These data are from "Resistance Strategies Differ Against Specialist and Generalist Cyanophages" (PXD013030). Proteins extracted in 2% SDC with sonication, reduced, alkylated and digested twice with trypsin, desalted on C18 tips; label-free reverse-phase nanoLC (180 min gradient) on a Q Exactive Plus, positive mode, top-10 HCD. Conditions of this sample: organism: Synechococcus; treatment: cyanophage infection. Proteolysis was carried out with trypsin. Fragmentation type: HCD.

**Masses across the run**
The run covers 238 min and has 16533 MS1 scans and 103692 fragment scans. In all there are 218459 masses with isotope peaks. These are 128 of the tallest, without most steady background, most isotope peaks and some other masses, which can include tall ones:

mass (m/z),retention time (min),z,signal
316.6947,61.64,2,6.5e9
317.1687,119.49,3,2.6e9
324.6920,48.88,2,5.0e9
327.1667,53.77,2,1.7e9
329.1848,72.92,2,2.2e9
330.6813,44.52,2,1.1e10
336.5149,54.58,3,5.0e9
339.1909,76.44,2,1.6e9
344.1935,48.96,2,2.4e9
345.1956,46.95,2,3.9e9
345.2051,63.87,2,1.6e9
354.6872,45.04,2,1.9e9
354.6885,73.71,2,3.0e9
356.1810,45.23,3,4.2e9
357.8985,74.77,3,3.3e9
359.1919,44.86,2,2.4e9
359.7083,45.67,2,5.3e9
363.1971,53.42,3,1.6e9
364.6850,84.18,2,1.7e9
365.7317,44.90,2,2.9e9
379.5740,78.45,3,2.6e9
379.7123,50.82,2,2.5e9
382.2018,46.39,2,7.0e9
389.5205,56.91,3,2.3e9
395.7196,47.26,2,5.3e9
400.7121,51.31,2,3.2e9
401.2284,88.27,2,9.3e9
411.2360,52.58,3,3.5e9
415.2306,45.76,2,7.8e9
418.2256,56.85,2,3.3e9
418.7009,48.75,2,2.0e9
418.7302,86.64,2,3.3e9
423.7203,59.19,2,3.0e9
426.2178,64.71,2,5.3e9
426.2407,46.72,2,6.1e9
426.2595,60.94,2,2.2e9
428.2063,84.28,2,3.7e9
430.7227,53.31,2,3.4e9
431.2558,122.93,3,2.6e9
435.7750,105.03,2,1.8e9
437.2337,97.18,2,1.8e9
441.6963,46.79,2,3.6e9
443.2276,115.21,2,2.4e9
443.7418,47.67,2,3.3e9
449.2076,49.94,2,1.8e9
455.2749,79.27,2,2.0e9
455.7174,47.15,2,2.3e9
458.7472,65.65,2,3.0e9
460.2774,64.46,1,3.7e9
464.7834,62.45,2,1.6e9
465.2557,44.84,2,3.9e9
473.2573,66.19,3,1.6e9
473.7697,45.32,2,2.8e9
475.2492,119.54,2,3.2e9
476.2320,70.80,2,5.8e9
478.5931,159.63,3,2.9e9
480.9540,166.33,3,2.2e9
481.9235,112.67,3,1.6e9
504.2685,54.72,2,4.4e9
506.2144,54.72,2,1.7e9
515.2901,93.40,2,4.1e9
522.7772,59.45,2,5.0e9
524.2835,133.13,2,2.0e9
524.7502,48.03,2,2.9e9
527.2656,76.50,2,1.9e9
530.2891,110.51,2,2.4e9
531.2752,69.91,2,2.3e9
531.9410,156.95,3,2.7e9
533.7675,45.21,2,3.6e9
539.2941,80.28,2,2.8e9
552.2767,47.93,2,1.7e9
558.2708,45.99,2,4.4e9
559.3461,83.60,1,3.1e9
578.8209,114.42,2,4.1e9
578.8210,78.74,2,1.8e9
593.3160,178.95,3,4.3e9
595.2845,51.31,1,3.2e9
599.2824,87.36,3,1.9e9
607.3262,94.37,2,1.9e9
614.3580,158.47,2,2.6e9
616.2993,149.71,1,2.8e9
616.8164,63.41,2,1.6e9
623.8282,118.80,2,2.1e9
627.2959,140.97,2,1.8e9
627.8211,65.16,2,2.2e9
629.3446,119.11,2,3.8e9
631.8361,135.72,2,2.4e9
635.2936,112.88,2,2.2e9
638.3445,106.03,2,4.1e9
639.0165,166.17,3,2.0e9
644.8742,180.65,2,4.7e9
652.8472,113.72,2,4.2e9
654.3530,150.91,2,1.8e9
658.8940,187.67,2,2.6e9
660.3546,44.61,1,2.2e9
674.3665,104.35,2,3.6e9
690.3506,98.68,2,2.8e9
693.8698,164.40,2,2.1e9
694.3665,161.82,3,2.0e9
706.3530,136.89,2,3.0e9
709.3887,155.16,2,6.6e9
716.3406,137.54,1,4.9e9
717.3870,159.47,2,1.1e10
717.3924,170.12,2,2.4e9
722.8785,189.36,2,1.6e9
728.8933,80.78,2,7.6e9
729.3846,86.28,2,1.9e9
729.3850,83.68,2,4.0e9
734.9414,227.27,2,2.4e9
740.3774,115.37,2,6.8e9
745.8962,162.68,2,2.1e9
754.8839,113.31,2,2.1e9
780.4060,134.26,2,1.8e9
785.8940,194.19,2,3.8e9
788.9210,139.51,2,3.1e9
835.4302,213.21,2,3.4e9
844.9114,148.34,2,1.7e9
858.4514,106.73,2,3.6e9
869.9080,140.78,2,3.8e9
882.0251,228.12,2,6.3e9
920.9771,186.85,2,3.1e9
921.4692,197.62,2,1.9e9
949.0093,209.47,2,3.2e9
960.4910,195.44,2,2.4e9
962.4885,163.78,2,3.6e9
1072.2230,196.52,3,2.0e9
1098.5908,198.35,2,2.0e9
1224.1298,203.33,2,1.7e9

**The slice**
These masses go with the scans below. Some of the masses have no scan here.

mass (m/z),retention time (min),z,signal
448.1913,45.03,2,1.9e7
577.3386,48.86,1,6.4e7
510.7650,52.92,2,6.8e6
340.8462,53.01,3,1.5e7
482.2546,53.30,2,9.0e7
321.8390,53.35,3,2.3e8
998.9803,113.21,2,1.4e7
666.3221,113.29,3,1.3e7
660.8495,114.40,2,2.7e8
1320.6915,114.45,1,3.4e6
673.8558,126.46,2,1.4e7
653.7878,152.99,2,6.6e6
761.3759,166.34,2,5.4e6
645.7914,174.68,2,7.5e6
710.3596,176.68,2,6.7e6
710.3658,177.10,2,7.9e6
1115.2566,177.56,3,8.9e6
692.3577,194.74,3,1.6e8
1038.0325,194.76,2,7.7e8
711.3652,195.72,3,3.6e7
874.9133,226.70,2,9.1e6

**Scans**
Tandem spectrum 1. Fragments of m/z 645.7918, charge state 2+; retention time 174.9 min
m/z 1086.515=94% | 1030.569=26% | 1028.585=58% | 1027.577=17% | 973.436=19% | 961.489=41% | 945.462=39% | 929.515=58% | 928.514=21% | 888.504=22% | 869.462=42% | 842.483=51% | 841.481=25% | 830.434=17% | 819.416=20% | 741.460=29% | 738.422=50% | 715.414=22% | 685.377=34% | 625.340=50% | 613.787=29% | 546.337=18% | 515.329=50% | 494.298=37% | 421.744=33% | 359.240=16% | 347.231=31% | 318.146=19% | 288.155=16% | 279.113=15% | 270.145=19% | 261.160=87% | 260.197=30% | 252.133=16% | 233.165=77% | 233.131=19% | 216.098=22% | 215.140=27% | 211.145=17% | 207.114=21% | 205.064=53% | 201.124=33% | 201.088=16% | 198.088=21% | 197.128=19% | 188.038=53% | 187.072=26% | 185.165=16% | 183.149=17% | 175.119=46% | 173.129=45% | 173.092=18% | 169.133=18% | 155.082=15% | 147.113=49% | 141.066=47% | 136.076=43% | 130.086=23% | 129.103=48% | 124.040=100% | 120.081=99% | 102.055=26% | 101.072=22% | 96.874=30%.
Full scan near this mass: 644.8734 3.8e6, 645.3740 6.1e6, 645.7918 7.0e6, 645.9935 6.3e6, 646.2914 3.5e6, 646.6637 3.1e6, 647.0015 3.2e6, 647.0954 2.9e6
Peak annotations: {"147.113": "y1 +K", "260.197": "y2 +L", "347.231": "y3 +S", "494.298": "y4 +F", "625.340": "y5 +M", "738.422": "y6 +L", "869.462": "y7 +M", "1086.515": "y9 +GC[Carbamidomethyl]", "205.064": "b2 +GM[Oxidation]", "129.103": "y1-H2O", "130.086": "y1-NH3", "141.066": "b2-CH4SO", "198.088": "b3-CH4SO", "613.787": "precursor-CH4SO²⁺", "120.081": "imm F"}
Top candidate: GM[Oxidation]GC[Carbamidomethyl]MLMFSLK (99%)

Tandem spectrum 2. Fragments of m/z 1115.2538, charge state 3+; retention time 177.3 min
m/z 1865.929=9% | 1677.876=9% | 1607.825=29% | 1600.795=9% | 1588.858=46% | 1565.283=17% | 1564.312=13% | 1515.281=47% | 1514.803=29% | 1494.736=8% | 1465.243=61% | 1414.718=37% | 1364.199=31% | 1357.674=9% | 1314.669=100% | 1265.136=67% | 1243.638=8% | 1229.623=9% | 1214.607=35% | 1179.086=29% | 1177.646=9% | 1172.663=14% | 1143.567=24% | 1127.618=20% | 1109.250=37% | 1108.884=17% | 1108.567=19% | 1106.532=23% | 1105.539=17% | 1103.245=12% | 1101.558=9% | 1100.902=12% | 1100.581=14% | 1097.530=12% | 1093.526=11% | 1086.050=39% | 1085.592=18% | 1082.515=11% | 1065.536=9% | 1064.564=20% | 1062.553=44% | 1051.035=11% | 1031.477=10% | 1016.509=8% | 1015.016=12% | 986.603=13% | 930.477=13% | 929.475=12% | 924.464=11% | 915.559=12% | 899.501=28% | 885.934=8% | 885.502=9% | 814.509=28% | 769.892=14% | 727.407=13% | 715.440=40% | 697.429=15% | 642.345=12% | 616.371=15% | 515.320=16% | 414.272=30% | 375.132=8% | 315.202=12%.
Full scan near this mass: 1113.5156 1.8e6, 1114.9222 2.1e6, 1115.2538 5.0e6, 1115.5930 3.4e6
Peak annotations: {"885.502": "y8", "1127.618": "y10 +LE", "1015.016": "y18²⁺", "1086.050": "y20²⁺ +AA", "1143.567": "y21²⁺ +D", "1179.086": "y22²⁺ +A", "1214.607": "y23²⁺ +A", "1364.199": "y26²⁺ +VVT", "1414.718": "y27²⁺ +T", "1465.243": "y28²⁺ +T", "1514.803": "y29²⁺ +V", "1564.312": "y30²⁺ +V", "1607.825": "y31²⁺ +S", "315.202": "b3 +KSV", "414.272": "b4 +V", "515.320": "b5 +T", "616.371": "b6 +T", "715.440": "b7 +V", "814.509": "b8 +V", "915.559": "b9 +T", "986.603": "b10 +A", "1172.663": "b12 +AD", "1051.035": "b21²⁺", "1108.567": "b22²⁺ +D", "1229.623": "b24²⁺ +LE", "1265.136": "b25²⁺ +A", "1314.669": "b26²⁺ +V", "697.429": "b7-H2O", "1109.250": "precursor-NH3³⁺"}
Top candidate: KSVVTTVVTAADAAGRFPSQNDLEAVQGNIQR at M+1 (99%)

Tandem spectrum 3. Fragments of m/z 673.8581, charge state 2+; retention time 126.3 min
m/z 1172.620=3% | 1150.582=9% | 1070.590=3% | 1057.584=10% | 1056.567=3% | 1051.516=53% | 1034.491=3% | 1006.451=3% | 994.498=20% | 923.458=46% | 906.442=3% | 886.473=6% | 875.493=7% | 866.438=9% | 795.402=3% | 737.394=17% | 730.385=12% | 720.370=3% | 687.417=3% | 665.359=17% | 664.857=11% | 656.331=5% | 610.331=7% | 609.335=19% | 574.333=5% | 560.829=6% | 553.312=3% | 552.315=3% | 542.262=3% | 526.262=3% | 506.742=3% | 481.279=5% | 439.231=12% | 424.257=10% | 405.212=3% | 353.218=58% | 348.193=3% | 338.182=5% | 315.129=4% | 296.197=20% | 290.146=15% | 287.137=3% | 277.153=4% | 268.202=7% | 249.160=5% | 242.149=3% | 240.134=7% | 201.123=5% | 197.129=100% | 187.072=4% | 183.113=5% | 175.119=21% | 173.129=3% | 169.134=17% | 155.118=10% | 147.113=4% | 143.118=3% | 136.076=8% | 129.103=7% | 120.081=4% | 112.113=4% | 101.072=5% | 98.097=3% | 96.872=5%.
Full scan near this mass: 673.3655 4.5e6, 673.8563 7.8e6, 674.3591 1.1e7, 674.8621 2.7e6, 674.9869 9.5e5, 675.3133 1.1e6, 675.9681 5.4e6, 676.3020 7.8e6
Peak annotations: {"175.119": "y1 +R", "338.182": "y2 +Y", "439.231": "y3 +T", "552.315": "y4 +L", "609.335": "y5 +G", "737.394": "y6 +Q", "866.438": "y7 +E", "923.458": "y8 +G", "994.498": "y9 +A", "1051.516": "y10 +G", "526.262": "y10²⁺", "1150.582": "y11 +V", "197.129": "b2 +[Delta:H(2)C(2)]-LG", "296.197": "b3 +V", "353.218": "b4 +G", "424.257": "b5 +A", "481.279": "b6 +G", "795.402": "b9 +EQG", "1034.491": "y10-NH3", "720.370": "b8-H2O", "112.113": "a1", "169.134": "a2", "268.202": "a3", "664.857": "precursor-H2O²⁺", "187.072": "int GE", "315.129": "int GEQ", "101.072": "imm Q", "136.076": "imm Y", "665.359": "precursor-H2O²⁺ isotope"}
Top candidate: [Delta:H(2)C(2)]-LGVGAGEQGLTYR (90%)

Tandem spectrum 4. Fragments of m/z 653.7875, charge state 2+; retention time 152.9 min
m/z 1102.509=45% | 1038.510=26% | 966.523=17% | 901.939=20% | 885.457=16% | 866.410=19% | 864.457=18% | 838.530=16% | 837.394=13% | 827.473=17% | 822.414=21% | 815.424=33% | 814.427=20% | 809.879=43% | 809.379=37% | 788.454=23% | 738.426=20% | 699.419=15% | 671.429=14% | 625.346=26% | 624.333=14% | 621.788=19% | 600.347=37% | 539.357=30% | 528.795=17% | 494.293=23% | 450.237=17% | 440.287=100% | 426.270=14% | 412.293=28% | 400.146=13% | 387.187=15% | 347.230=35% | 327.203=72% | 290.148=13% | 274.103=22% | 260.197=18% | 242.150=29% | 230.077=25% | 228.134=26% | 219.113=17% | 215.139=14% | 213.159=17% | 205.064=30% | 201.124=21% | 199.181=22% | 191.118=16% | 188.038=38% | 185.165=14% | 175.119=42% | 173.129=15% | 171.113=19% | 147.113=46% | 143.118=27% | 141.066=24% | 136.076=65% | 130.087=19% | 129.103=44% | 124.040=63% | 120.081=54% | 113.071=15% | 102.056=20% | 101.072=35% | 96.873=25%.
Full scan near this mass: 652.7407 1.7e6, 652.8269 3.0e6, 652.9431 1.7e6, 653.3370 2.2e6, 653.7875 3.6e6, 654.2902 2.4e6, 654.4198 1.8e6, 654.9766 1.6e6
Compared with scan 1, this peptide measures about 15.99 Da heavier. Recurring here: scan 1's b2, y1, y2, y3, y4, y5 and y6. Moved by the same mass: scan 1's y7 to 885.457, y9 to 1102.509.
Peak annotations: {"147.113": "y1 +K", "260.197": "y2 +L", "347.230": "y3 +S", "494.293": "y4 +F", "625.346": "y5 +M", "738.426": "y6 +L", "885.457": "y7 +M[Oxidation]", "1102.509": "y9 +GC[Carbamidomethyl]", "205.064": "b2 +GM[Oxidation]", "129.103": "y1-H2O", "130.087": "y1-NH3", "1038.510": "y9-CH4SO", "141.066": "b2-CH4SO", "621.788": "precursor-CH4SO²⁺", "120.081": "imm F"}
Top candidate: GM[Oxidation]GC[Carbamidomethyl]M[Oxidation]LMFSLK (98%)

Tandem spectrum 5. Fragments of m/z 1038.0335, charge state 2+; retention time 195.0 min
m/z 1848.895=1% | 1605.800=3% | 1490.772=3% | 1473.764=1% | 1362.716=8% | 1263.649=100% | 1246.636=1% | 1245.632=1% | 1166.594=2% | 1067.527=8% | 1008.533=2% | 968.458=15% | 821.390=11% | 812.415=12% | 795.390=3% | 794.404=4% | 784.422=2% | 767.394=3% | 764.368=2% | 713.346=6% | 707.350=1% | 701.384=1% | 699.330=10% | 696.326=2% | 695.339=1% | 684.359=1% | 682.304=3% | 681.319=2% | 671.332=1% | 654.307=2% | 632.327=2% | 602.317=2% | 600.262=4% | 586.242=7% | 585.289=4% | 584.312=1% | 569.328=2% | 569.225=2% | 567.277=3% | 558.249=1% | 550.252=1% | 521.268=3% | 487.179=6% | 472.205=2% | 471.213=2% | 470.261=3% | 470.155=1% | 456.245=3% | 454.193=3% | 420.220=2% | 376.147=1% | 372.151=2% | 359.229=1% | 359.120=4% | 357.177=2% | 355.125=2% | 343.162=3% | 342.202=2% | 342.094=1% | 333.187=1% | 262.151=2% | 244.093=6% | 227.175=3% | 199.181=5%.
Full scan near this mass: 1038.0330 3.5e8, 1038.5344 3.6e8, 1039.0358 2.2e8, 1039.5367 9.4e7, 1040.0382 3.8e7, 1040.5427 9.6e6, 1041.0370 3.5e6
Peak annotations: {"262.151": "y2 +SR", "333.187": "y3 +A", "420.220": "y4 +S", "521.268": "y5 +T", "707.350": "y6 +W", "764.368": "y7 +G", "821.390": "y8 +G", "968.458": "y9 +F", "1067.527": "y10 +V", "1166.594": "y11 +V", "1263.649": "y12 +P", "632.327": "y12²⁺", "1362.716": "y13 +V", "1490.772": "y14 +Q", "1605.800": "y15 +D", "1848.895": "y17 +DQ", "227.175": "b2 +LI", "342.202": "b3 +D", "470.261": "b4 +Q", "585.289": "b5 +D", "713.346": "b6 +Q", "812.415": "b7 +V", "1008.533": "b9 +PV", "1245.632": "y12-H2O", "567.277": "b5-H2O", "695.339": "b6-H2O", "696.326": "b6-NH3", "794.404": "b7-H2O", "795.390": "b7-NH3", "199.181": "a2", "784.422": "a7", "244.093": "int DQ", "343.162": "int DQV", "357.177": "int IDQ", "359.120": "int DQD", "372.151": "int QDQ", "472.205": "int IDQD", "487.179": "int DQDQ", "1246.636": "y12-H2O isotope"}
Top candidate: LIDQDQVPVVFGGWTSASR (99%)

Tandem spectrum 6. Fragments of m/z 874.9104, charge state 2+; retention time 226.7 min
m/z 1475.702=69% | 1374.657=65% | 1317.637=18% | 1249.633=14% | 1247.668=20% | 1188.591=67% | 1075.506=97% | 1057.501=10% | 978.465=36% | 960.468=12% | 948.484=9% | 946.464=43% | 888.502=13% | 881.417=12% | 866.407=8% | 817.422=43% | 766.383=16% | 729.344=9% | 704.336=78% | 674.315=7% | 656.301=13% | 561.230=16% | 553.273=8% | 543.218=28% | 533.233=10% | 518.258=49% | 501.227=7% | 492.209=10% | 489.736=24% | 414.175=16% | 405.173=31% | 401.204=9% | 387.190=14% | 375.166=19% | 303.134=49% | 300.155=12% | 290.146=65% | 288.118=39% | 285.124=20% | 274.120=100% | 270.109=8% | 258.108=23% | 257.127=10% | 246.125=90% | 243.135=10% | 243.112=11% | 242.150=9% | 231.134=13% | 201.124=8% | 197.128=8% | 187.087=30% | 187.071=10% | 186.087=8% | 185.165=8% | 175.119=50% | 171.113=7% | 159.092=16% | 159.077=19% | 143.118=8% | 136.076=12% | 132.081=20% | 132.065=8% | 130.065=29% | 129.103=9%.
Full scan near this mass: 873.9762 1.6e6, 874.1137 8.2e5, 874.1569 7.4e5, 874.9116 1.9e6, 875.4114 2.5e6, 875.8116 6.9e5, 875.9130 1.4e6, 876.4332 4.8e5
Peak annotations: {"175.119": "y1 +R", "290.146": "y2 +D", "405.173": "y3 +D", "518.258": "y4 +L", "704.336": "y5 +W", "817.422": "y6 +L", "946.464": "y7 +E", "1075.506": "y8 +E", "1188.591": "y9 +I", "1317.637": "y10 +E", "1374.657": "y11 +G", "1475.702": "y12 +T", "274.120": "b2 +SW", "375.166": "b3 +T", "561.230": "b5 +GE", "674.315": "b6 +I", "501.227": "y4-NH3", "1057.501": "y8-H2O", "729.344": "y12-H2O²⁺", "414.175": "b4-H2O", "543.218": "b5-H2O", "656.301": "b6-H2O", "246.125": "a2", "533.233": "a5", "159.077": "int TG", "187.071": "int GE", "243.135": "int EI", "270.109": "int TGE-H2O", "288.118": "int TGE", "300.155": "int GEI", "401.204": "int TGEI", "159.092": "imm W"}
Top candidate: SWTGEIEELWLDDR (99%)

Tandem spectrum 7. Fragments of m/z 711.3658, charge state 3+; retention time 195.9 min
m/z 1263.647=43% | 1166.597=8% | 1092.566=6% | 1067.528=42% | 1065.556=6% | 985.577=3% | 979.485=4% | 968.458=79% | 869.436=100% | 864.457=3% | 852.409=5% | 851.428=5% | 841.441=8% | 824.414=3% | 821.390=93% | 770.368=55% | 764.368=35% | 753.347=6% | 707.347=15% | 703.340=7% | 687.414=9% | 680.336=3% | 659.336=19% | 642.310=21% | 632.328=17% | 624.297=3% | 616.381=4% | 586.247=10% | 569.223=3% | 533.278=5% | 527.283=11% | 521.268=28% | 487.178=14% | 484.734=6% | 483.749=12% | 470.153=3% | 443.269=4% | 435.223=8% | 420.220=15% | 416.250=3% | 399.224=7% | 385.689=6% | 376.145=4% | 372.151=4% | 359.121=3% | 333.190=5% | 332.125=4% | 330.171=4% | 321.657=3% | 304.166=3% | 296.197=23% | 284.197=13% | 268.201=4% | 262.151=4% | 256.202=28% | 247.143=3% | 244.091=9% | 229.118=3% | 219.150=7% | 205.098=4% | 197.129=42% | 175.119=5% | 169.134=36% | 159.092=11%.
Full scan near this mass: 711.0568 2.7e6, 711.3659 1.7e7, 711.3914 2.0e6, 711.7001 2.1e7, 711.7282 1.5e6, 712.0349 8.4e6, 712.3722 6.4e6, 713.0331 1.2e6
Peak annotations: {"175.119": "y1 +R", "262.151": "y2 +S", "333.190": "y3 +A", "420.220": "y4 +S", "521.268": "y5 +T", "707.347": "y6 +W", "764.368": "y7 +G", "821.390": "y8 +G", "968.458": "y9 +F", "484.734": "y9²⁺", "1067.528": "y10 +V", "1166.597": "y11 +V", "1263.647": "y12 +P", "632.328": "y12²⁺", "284.197": "b2 +[Carbamidomethyl]-LI", "399.224": "b3 +D", "527.283": "b4 +Q", "642.310": "b5 +D", "770.368": "b6 +Q", "869.436": "b7 +V", "1065.556": "b9 +PV", "624.297": "b5-H2O", "753.347": "b6-NH3", "851.428": "b7-H2O", "852.409": "b7-NH3", "256.202": "a2", "841.441": "a7", "169.134": "int VP-CO", "197.129": "int VP", "205.098": "int FG", "219.150": "int VF-CO", "229.118": "int ID", "244.091": "int DQ", "247.143": "int VF", "296.197": "int VPV", "304.166": "int VFG", "359.121": "int DQD", "372.151": "int QDQ", "443.269": "int PVVF", "487.178": "int DQDQ", "159.092": "imm W"}
Top candidate: [Carbamidomethyl]-LIDQDQVPVVFGGWTSASR (40%)

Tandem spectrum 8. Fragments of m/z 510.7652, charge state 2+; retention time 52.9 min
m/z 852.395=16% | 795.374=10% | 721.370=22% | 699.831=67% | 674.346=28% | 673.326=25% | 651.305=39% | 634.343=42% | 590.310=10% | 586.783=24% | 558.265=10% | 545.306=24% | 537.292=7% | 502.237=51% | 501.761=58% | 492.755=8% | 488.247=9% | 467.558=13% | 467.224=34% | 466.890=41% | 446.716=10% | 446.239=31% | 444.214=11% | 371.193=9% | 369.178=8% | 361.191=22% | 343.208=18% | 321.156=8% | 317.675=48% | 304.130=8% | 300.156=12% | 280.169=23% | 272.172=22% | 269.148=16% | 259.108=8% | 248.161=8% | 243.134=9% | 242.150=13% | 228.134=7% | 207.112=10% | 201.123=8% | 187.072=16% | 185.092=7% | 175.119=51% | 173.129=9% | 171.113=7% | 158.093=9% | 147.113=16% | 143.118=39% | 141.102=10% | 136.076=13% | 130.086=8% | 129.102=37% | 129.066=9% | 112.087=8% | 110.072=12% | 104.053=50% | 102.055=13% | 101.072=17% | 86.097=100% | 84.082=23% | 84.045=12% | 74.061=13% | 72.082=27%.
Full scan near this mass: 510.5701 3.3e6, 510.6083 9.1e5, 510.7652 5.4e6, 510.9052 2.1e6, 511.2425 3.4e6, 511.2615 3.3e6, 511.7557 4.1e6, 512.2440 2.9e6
Peak annotations: {"175.119": "y1 +R", "272.172": "y2 +P", "343.208": "y3 +A", "537.292": "y4 +H[Carbamidomethyl]", "269.148": "y4²⁺", "634.343": "y5 +P", "317.675": "y5²⁺", "721.370": "y6 +S", "361.191": "y6²⁺", "446.239": "y8²⁺ +GL", "187.072": "b2 +EG", "300.156": "b3 +L", "158.093": "y1-NH3", "369.178": "b4-H2O", "102.055": "a1", "501.761": "precursor-H2O²⁺", "84.045": "imm E-H2O", "86.097": "imm L/I", "110.072": "imm H", "112.087": "imm R-NH3"}
Top candidate: EGLSPH[Carbamidomethyl]APR (90%)

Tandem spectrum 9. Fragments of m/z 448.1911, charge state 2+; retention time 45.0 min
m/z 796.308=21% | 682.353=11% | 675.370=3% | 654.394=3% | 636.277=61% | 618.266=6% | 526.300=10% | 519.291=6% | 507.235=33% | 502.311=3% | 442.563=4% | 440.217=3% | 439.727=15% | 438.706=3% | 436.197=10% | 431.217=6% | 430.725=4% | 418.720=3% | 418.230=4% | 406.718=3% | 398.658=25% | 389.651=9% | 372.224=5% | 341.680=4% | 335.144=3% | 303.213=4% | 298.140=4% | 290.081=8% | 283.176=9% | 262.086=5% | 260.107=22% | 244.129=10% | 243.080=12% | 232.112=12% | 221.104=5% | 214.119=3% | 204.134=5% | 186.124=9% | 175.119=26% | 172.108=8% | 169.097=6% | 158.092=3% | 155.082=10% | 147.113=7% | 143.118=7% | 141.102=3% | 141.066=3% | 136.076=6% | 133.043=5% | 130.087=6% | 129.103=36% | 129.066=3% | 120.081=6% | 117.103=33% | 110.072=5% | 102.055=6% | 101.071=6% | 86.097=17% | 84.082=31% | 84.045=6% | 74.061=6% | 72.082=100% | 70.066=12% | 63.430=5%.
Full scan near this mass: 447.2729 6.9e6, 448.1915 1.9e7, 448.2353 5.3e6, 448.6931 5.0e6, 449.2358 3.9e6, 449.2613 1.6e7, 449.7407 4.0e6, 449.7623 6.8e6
Peak annotations: {"175.119": "y1 +R", "436.197": "y3 +TC[Carbamidomethyl]", "507.235": "y4 +A", "636.277": "y5 +E", "796.308": "y6 +C[Carbamidomethyl]", "398.658": "y6²⁺", "260.107": "b2 +VC[Carbamidomethyl]", "158.092": "y1-NH3", "618.266": "y5-H2O", "389.651": "y6-H2O²⁺", "232.112": "a2", "262.086": "int TC[Carbamidomethyl]", "290.081": "int C[Carbamidomethyl]E", "72.082": "imm V", "74.061": "imm T", "84.045": "imm E-H2O", "102.055": "imm E", "133.043": "imm C(cam)"}
Top candidate: VC[Carbamidomethyl]EATC[Carbamidomethyl]R (99%)

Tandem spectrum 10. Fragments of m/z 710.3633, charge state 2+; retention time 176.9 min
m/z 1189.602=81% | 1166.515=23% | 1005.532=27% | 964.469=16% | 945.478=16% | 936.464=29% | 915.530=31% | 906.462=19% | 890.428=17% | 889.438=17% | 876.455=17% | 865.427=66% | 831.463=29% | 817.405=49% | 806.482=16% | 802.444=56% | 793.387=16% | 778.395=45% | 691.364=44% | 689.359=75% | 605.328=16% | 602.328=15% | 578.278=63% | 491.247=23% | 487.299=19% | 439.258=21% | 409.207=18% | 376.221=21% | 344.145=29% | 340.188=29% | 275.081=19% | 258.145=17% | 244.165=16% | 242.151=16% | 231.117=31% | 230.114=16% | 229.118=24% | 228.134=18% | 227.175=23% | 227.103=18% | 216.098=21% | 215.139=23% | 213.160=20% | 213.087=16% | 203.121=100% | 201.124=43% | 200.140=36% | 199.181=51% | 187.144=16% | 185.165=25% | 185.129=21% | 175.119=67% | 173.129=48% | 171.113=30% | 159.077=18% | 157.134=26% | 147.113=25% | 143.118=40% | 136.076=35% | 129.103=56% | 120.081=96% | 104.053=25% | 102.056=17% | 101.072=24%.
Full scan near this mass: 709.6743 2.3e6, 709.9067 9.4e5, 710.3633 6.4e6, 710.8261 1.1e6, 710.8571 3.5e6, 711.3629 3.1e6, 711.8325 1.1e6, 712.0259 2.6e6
Peak annotations: {"175.119": "y1 +R", "487.299": "y4 +LAQ", "602.328": "y5 +D", "689.359": "y6 +S", "802.444": "y7 +L", "915.530": "y8 +L", "1189.602": "y11 +GGC[Carbamidomethyl]", "231.117": "b2 +MV", "203.121": "a2", "275.081": "int GGC[Carbamidomethyl]", "101.072": "imm Q", "104.053": "imm M"}
Top candidate: MVGGC[Carbamidomethyl]LLSDLAQR (90%)

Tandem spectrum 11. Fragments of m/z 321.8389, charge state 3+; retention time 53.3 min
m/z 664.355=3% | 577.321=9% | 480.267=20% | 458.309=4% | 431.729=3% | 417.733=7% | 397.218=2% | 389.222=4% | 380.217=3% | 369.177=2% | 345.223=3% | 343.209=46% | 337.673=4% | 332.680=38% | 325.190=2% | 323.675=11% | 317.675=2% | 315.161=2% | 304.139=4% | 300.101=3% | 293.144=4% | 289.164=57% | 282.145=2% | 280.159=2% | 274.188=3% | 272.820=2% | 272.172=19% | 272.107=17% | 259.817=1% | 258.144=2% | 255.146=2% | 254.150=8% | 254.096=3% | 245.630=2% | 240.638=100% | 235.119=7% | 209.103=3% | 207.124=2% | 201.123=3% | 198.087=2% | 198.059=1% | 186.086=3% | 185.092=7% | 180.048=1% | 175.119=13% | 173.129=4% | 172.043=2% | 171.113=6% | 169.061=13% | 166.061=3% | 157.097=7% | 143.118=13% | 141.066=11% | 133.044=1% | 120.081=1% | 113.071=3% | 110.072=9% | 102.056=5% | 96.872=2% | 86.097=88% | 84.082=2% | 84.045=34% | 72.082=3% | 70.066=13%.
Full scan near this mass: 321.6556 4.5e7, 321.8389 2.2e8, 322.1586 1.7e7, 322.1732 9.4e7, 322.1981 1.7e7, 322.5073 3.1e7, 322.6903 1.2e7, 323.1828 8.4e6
Compared with scan 8, this peptide measures about 57.02 Da lighter. Recurring here: scan 8's y1, y2 and y3. Shifted by that mass, divided by the ion's charge: that scan's y4 to 480.267, y4²⁺ to 240.638, y5 to 577.321, y5²⁺ to 289.164, y6 to 664.355.
Peak annotations: {"175.119": "y1 +R", "272.172": "y2 +P", "343.209": "y3 +A", "480.267": "y4 +H", "240.638": "y4²⁺", "577.321": "y5 +P", "289.164": "y5²⁺", "664.355": "y6 +S", "332.680": "y6²⁺", "389.222": "y7²⁺ +L", "259.817": "y7³⁺", "417.733": "y8²⁺ +G", "255.146": "y2-NH3", "323.675": "y6-H2O²⁺", "380.217": "y7-H2O²⁺", "169.061": "b2-H2O", "282.145": "b3-H2O", "369.177": "b4-H2O", "102.056": "a1", "143.118": "int GL-CO", "157.097": "int SP-CO", "171.113": "int GL", "173.129": "int LS-CO", "185.092": "int SP", "201.123": "int LS", "207.124": "int PH-CO", "209.103": "int HA", "235.119": "int PH", "258.144": "int GLS", "70.066": "imm P", "84.045": "imm E-H2O", "86.097": "imm L/I", "110.072": "imm H"}
Top candidate: EGLSPHAPR (99%)

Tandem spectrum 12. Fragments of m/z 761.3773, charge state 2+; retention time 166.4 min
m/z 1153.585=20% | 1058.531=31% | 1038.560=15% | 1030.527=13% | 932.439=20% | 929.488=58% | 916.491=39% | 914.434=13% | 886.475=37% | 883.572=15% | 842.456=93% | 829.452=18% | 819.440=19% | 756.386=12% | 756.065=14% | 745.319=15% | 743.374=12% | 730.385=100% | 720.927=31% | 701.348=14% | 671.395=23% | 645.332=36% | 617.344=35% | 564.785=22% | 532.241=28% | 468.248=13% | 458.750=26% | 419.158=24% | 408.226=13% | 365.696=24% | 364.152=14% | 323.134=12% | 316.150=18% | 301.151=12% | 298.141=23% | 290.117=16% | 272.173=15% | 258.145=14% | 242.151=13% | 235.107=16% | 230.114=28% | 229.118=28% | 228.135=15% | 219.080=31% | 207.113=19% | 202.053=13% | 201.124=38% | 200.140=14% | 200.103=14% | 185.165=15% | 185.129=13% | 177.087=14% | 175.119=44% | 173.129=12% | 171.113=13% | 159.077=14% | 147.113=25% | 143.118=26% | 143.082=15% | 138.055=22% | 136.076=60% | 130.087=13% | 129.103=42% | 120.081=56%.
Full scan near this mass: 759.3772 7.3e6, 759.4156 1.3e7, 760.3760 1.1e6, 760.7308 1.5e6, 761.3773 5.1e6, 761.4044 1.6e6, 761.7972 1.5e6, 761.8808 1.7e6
Peak annotations: {"177.087": "y2 +AS", "219.080": "b2 +AM[Oxidation]", "290.117": "b3 +A", "419.158": "b4 +E", "532.241": "b5 +L", "645.332": "b6 +L", "932.439": "b9 +GTE", "159.077": "y2-H2O", "230.114": "y3-H2O", "701.348": "y7-H2O", "468.248": "b5-CH4SO", "914.434": "b9-H2O"}
Top candidate: AM[Oxidation]AELLGTELTQAAS (99%)

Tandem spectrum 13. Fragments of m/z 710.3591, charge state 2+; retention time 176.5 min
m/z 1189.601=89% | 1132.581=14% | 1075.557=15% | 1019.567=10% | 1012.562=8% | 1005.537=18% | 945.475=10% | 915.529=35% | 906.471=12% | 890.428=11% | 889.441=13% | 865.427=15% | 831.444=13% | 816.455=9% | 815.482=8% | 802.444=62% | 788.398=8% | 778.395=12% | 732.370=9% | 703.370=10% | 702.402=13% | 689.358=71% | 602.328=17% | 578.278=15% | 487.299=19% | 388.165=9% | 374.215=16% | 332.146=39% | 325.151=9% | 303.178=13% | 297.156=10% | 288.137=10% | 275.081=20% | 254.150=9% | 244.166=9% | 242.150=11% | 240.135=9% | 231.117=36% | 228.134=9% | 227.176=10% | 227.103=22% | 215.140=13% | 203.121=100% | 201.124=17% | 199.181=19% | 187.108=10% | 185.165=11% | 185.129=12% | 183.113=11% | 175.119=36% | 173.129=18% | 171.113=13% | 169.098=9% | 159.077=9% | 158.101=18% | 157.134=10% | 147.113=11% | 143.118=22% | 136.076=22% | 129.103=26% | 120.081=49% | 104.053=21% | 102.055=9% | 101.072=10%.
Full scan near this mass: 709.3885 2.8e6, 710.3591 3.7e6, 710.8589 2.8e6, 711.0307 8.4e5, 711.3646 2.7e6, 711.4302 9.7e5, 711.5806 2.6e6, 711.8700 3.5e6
The same precursor as scan 10 and at about the same time. The peaks in common include scan 10's b2, y1, y4, y5, y6, y7, y8 and y11.
Peak annotations: {"175.119": "y1 +R", "303.178": "y2 +Q", "374.215": "y3 +A", "487.299": "y4 +L", "602.328": "y5 +D", "689.358": "y6 +S", "802.444": "y7 +L", "915.529": "y8 +L", "1075.557": "y9 +C[Carbamidomethyl]", "1132.581": "y10 +G", "1189.601": "y11 +G", "231.117": "b2 +MV", "288.137": "b3 +G", "203.121": "a2", "157.134": "int LA-CO", "173.129": "int LS-CO", "183.113": "int LS-H2O", "185.129": "int LA", "199.181": "int LL-CO", "201.124": "int LS", "227.176": "int LL", "275.081": "int GGC[Carbamidomethyl]", "388.165": "int GGC[Carbamidomethyl]L", "101.072": "imm Q", "104.053": "imm M"}
Top candidate: MVGGC[Carbamidomethyl]LLSDLAQR (99%)

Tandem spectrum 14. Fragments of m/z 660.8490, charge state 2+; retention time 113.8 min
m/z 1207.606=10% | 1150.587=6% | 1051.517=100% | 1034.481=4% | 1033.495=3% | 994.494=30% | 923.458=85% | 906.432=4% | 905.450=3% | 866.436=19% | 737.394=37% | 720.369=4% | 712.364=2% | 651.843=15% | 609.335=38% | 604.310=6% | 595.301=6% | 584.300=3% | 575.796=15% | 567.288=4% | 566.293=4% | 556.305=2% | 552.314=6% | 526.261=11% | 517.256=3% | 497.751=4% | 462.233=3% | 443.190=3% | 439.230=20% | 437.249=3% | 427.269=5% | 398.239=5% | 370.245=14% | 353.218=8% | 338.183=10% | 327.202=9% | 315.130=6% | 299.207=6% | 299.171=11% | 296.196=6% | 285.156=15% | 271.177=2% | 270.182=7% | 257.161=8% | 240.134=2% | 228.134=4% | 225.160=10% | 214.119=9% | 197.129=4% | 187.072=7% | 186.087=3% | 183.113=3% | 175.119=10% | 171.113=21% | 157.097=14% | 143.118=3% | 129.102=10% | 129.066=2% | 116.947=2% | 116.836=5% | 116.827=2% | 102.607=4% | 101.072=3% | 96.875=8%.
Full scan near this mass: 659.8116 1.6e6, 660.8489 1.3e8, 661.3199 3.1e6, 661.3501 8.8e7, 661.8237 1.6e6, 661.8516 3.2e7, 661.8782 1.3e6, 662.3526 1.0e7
Relative to scan 3, this peptide measures about 26.02 Da lighter. Recurring here: scan 3's y5, y6, y7, y8, y9, y10, y10²⁺ and y11. Shifted by that mass: scan 3's b2 to 171.113, b3 to 270.182, b4 to 327.202, b5 to 398.239.
Peak annotations: {"175.119": "y1 +R", "338.183": "y2 +Y", "439.230": "y3 +T", "552.314": "y4 +L", "609.335": "y5 +G", "737.394": "y6 +Q", "866.436": "y7 +E", "923.458": "y8 +G", "462.233": "y8²⁺", "994.494": "y9 +A", "497.751": "y9²⁺", "1051.517": "y10 +G", "526.261": "y10²⁺", "1150.587": "y11 +V", "575.796": "y11²⁺", "1207.606": "y12 +G", "604.310": "y12²⁺", "171.113": "b2 +LG", "270.182": "b3 +V", "327.202": "b4 +G", "398.239": "b5 +A", "584.300": "b7 +GE", "712.364": "b8 +Q", "720.369": "y6-NH3", "905.450": "y8-H2O", "906.432": "y8-NH3", "1034.481": "y10-NH3", "517.256": "y10-H2O²⁺", "567.288": "y11-NH3²⁺", "595.301": "y12-H2O²⁺", "437.249": "b6-H2O", "566.293": "b7-H2O", "143.118": "a2", "299.207": "a4", "370.245": "a5", "556.305": "a7", "651.843": "precursor-H2O²⁺", "129.066": "int GA", "129.102": "int GV-CO", "157.097": "int GV", "186.087": "int QG", "187.072": "int GE", "214.119": "int GVG", "228.134": "int VGA", "285.156": "int GVGA", "299.171": "int QGL", "315.130": "int GEQ", "101.072": "imm Q"}
Top candidate: LGVGAGEQGLTYR (99%)

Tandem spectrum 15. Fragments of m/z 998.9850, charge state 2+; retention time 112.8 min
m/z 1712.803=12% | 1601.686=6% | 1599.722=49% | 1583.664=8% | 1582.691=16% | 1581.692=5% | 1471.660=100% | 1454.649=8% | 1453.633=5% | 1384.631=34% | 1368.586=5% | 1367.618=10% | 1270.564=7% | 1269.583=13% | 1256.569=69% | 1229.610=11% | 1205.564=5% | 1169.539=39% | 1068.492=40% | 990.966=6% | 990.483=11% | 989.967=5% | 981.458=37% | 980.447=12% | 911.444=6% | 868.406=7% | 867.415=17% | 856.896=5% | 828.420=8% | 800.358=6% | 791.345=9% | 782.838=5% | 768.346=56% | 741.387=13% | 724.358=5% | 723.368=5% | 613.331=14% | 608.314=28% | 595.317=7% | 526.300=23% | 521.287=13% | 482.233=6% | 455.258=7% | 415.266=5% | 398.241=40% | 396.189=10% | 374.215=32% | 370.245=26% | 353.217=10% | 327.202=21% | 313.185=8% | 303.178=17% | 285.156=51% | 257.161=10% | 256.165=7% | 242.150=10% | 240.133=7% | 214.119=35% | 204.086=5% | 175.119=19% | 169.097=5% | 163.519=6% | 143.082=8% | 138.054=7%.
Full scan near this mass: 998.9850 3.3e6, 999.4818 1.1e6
Peak annotations: {"175.119": "y1 +R", "303.178": "y2 +Q", "374.215": "y3 +A", "521.287": "y4 +F", "608.314": "y5 +S", "768.346": "y6 +C[Carbamidomethyl]", "867.415": "y7 +V", "981.458": "y8 +N", "1068.492": "y9 +S", "1169.539": "y10 +T", "1256.569": "y11 +S", "1384.631": "y12 +Q", "1471.660": "y13 +S", "1599.722": "y14 +Q", "800.358": "y14²⁺", "1712.803": "y15 +L", "143.082": "b2 +AA", "214.119": "b3 +A", "285.156": "b4 +A", "398.241": "b5 +L", "526.300": "b6 +Q", "613.331": "b7 +S", "741.387": "b8 +Q", "828.420": "b9 +S", "1229.610": "b13", "1582.691": "y14-NH3", "595.317": "b7-H2O", "724.358": "b8-NH3", "257.161": "a4", "370.245": "a5", "989.967": "precursor-H2O²⁺", "242.150": "int LQ", "256.165": "int AAL", "313.185": "int ALQ", "327.202": "int AAAL"}
Top candidate: AAAALQSQSTSNVC[Carbamidomethyl]SFAQR (99%)

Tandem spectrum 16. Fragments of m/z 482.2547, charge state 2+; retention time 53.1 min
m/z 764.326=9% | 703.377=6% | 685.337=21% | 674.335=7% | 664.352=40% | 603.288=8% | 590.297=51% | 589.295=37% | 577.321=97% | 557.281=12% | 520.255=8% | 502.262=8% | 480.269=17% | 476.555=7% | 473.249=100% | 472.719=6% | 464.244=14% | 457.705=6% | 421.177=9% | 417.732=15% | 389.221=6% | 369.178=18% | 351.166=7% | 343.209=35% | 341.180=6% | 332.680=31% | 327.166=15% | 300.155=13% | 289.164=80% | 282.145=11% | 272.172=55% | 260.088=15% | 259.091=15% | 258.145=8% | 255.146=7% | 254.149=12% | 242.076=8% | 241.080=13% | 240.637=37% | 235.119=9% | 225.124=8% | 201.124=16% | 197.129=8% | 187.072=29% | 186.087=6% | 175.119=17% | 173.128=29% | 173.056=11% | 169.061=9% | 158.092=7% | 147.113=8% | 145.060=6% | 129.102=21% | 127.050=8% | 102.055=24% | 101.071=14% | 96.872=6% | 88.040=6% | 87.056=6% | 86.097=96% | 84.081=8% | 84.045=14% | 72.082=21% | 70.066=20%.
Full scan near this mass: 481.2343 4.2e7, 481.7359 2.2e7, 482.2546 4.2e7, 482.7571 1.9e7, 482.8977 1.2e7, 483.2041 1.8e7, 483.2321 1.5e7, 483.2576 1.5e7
Same neutral mass as scan 11, in a different charge state and at about the same time. Recurring here: scan 11's y4, y4²⁺, y5, y5²⁺, y6, y6²⁺, y7²⁺ and y8²⁺.
Peak annotations: {"175.119": "y1 +R", "272.172": "y2 +P", "343.209": "y3 +A", "480.269": "y4 +H", "240.637": "y4²⁺", "577.321": "y5 +P", "289.164": "y5²⁺", "664.352": "y6 +S", "332.680": "y6²⁺", "389.221": "y7²⁺ +L", "417.732": "y8²⁺ +G", "187.072": "b2 +EG", "300.155": "b3 +L", "158.092": "y1-NH3", "255.146": "y2-NH3", "169.061": "b2-H2O", "282.145": "b3-H2O", "369.178": "b4-H2O", "603.288": "b6-H2O", "102.055": "a1", "473.249": "precursor-H2O²⁺", "173.128": "int LS-CO", "201.124": "int LS", "235.119": "int PH", "258.145": "int GLS", "70.066": "imm P", "84.045": "imm E-H2O", "86.097": "imm L/I"}
Top candidate: EGLSPHAPR (99%)

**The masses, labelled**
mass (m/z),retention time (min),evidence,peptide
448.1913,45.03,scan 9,VC[Carbamidomethyl]EATC[Carbamidomethyl]R
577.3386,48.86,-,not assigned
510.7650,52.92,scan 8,EGLSPH[Carbamidomethyl]APR
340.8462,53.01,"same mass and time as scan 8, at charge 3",EGLSPH[Carbamidomethyl]APR
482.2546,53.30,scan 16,EGLSPHAPR
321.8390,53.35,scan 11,EGLSPHAPR
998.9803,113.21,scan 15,AAAALQSQSTSNVC[Carbamidomethyl]SFAQR
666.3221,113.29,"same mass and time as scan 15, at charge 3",AAAALQSQSTSNVC[Carbamidomethyl]SFAQR
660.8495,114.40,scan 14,LGVGAGEQGLTYR
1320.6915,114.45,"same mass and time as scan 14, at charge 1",LGVGAGEQGLTYR
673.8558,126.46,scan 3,[Delta:H(2)C(2)]-LGVGAGEQGLTYR
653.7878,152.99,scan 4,GM[Oxidation]GC[Carbamidomethyl]M[Oxidation]LMFSLK
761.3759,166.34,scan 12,AM[Oxidation]AELLGTELTQAAS
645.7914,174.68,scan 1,GM[Oxidation]GC[Carbamidomethyl]MLMFSLK
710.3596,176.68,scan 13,MVGGC[Carbamidomethyl]LLSDLAQR
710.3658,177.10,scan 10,MVGGC[Carbamidomethyl]LLSDLAQR
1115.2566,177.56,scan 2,KSVVTTVVTAADAAGRFPSQNDLEAVQGNIQR at M+1
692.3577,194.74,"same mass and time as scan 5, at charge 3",LIDQDQVPVVFGGWTSASR
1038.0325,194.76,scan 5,LIDQDQVPVVFGGWTSASR
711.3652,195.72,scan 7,[Carbamidomethyl]-LIDQDQVPVVFGGWTSASR (only a guess)
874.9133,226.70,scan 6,SWTGEIEELWLDDR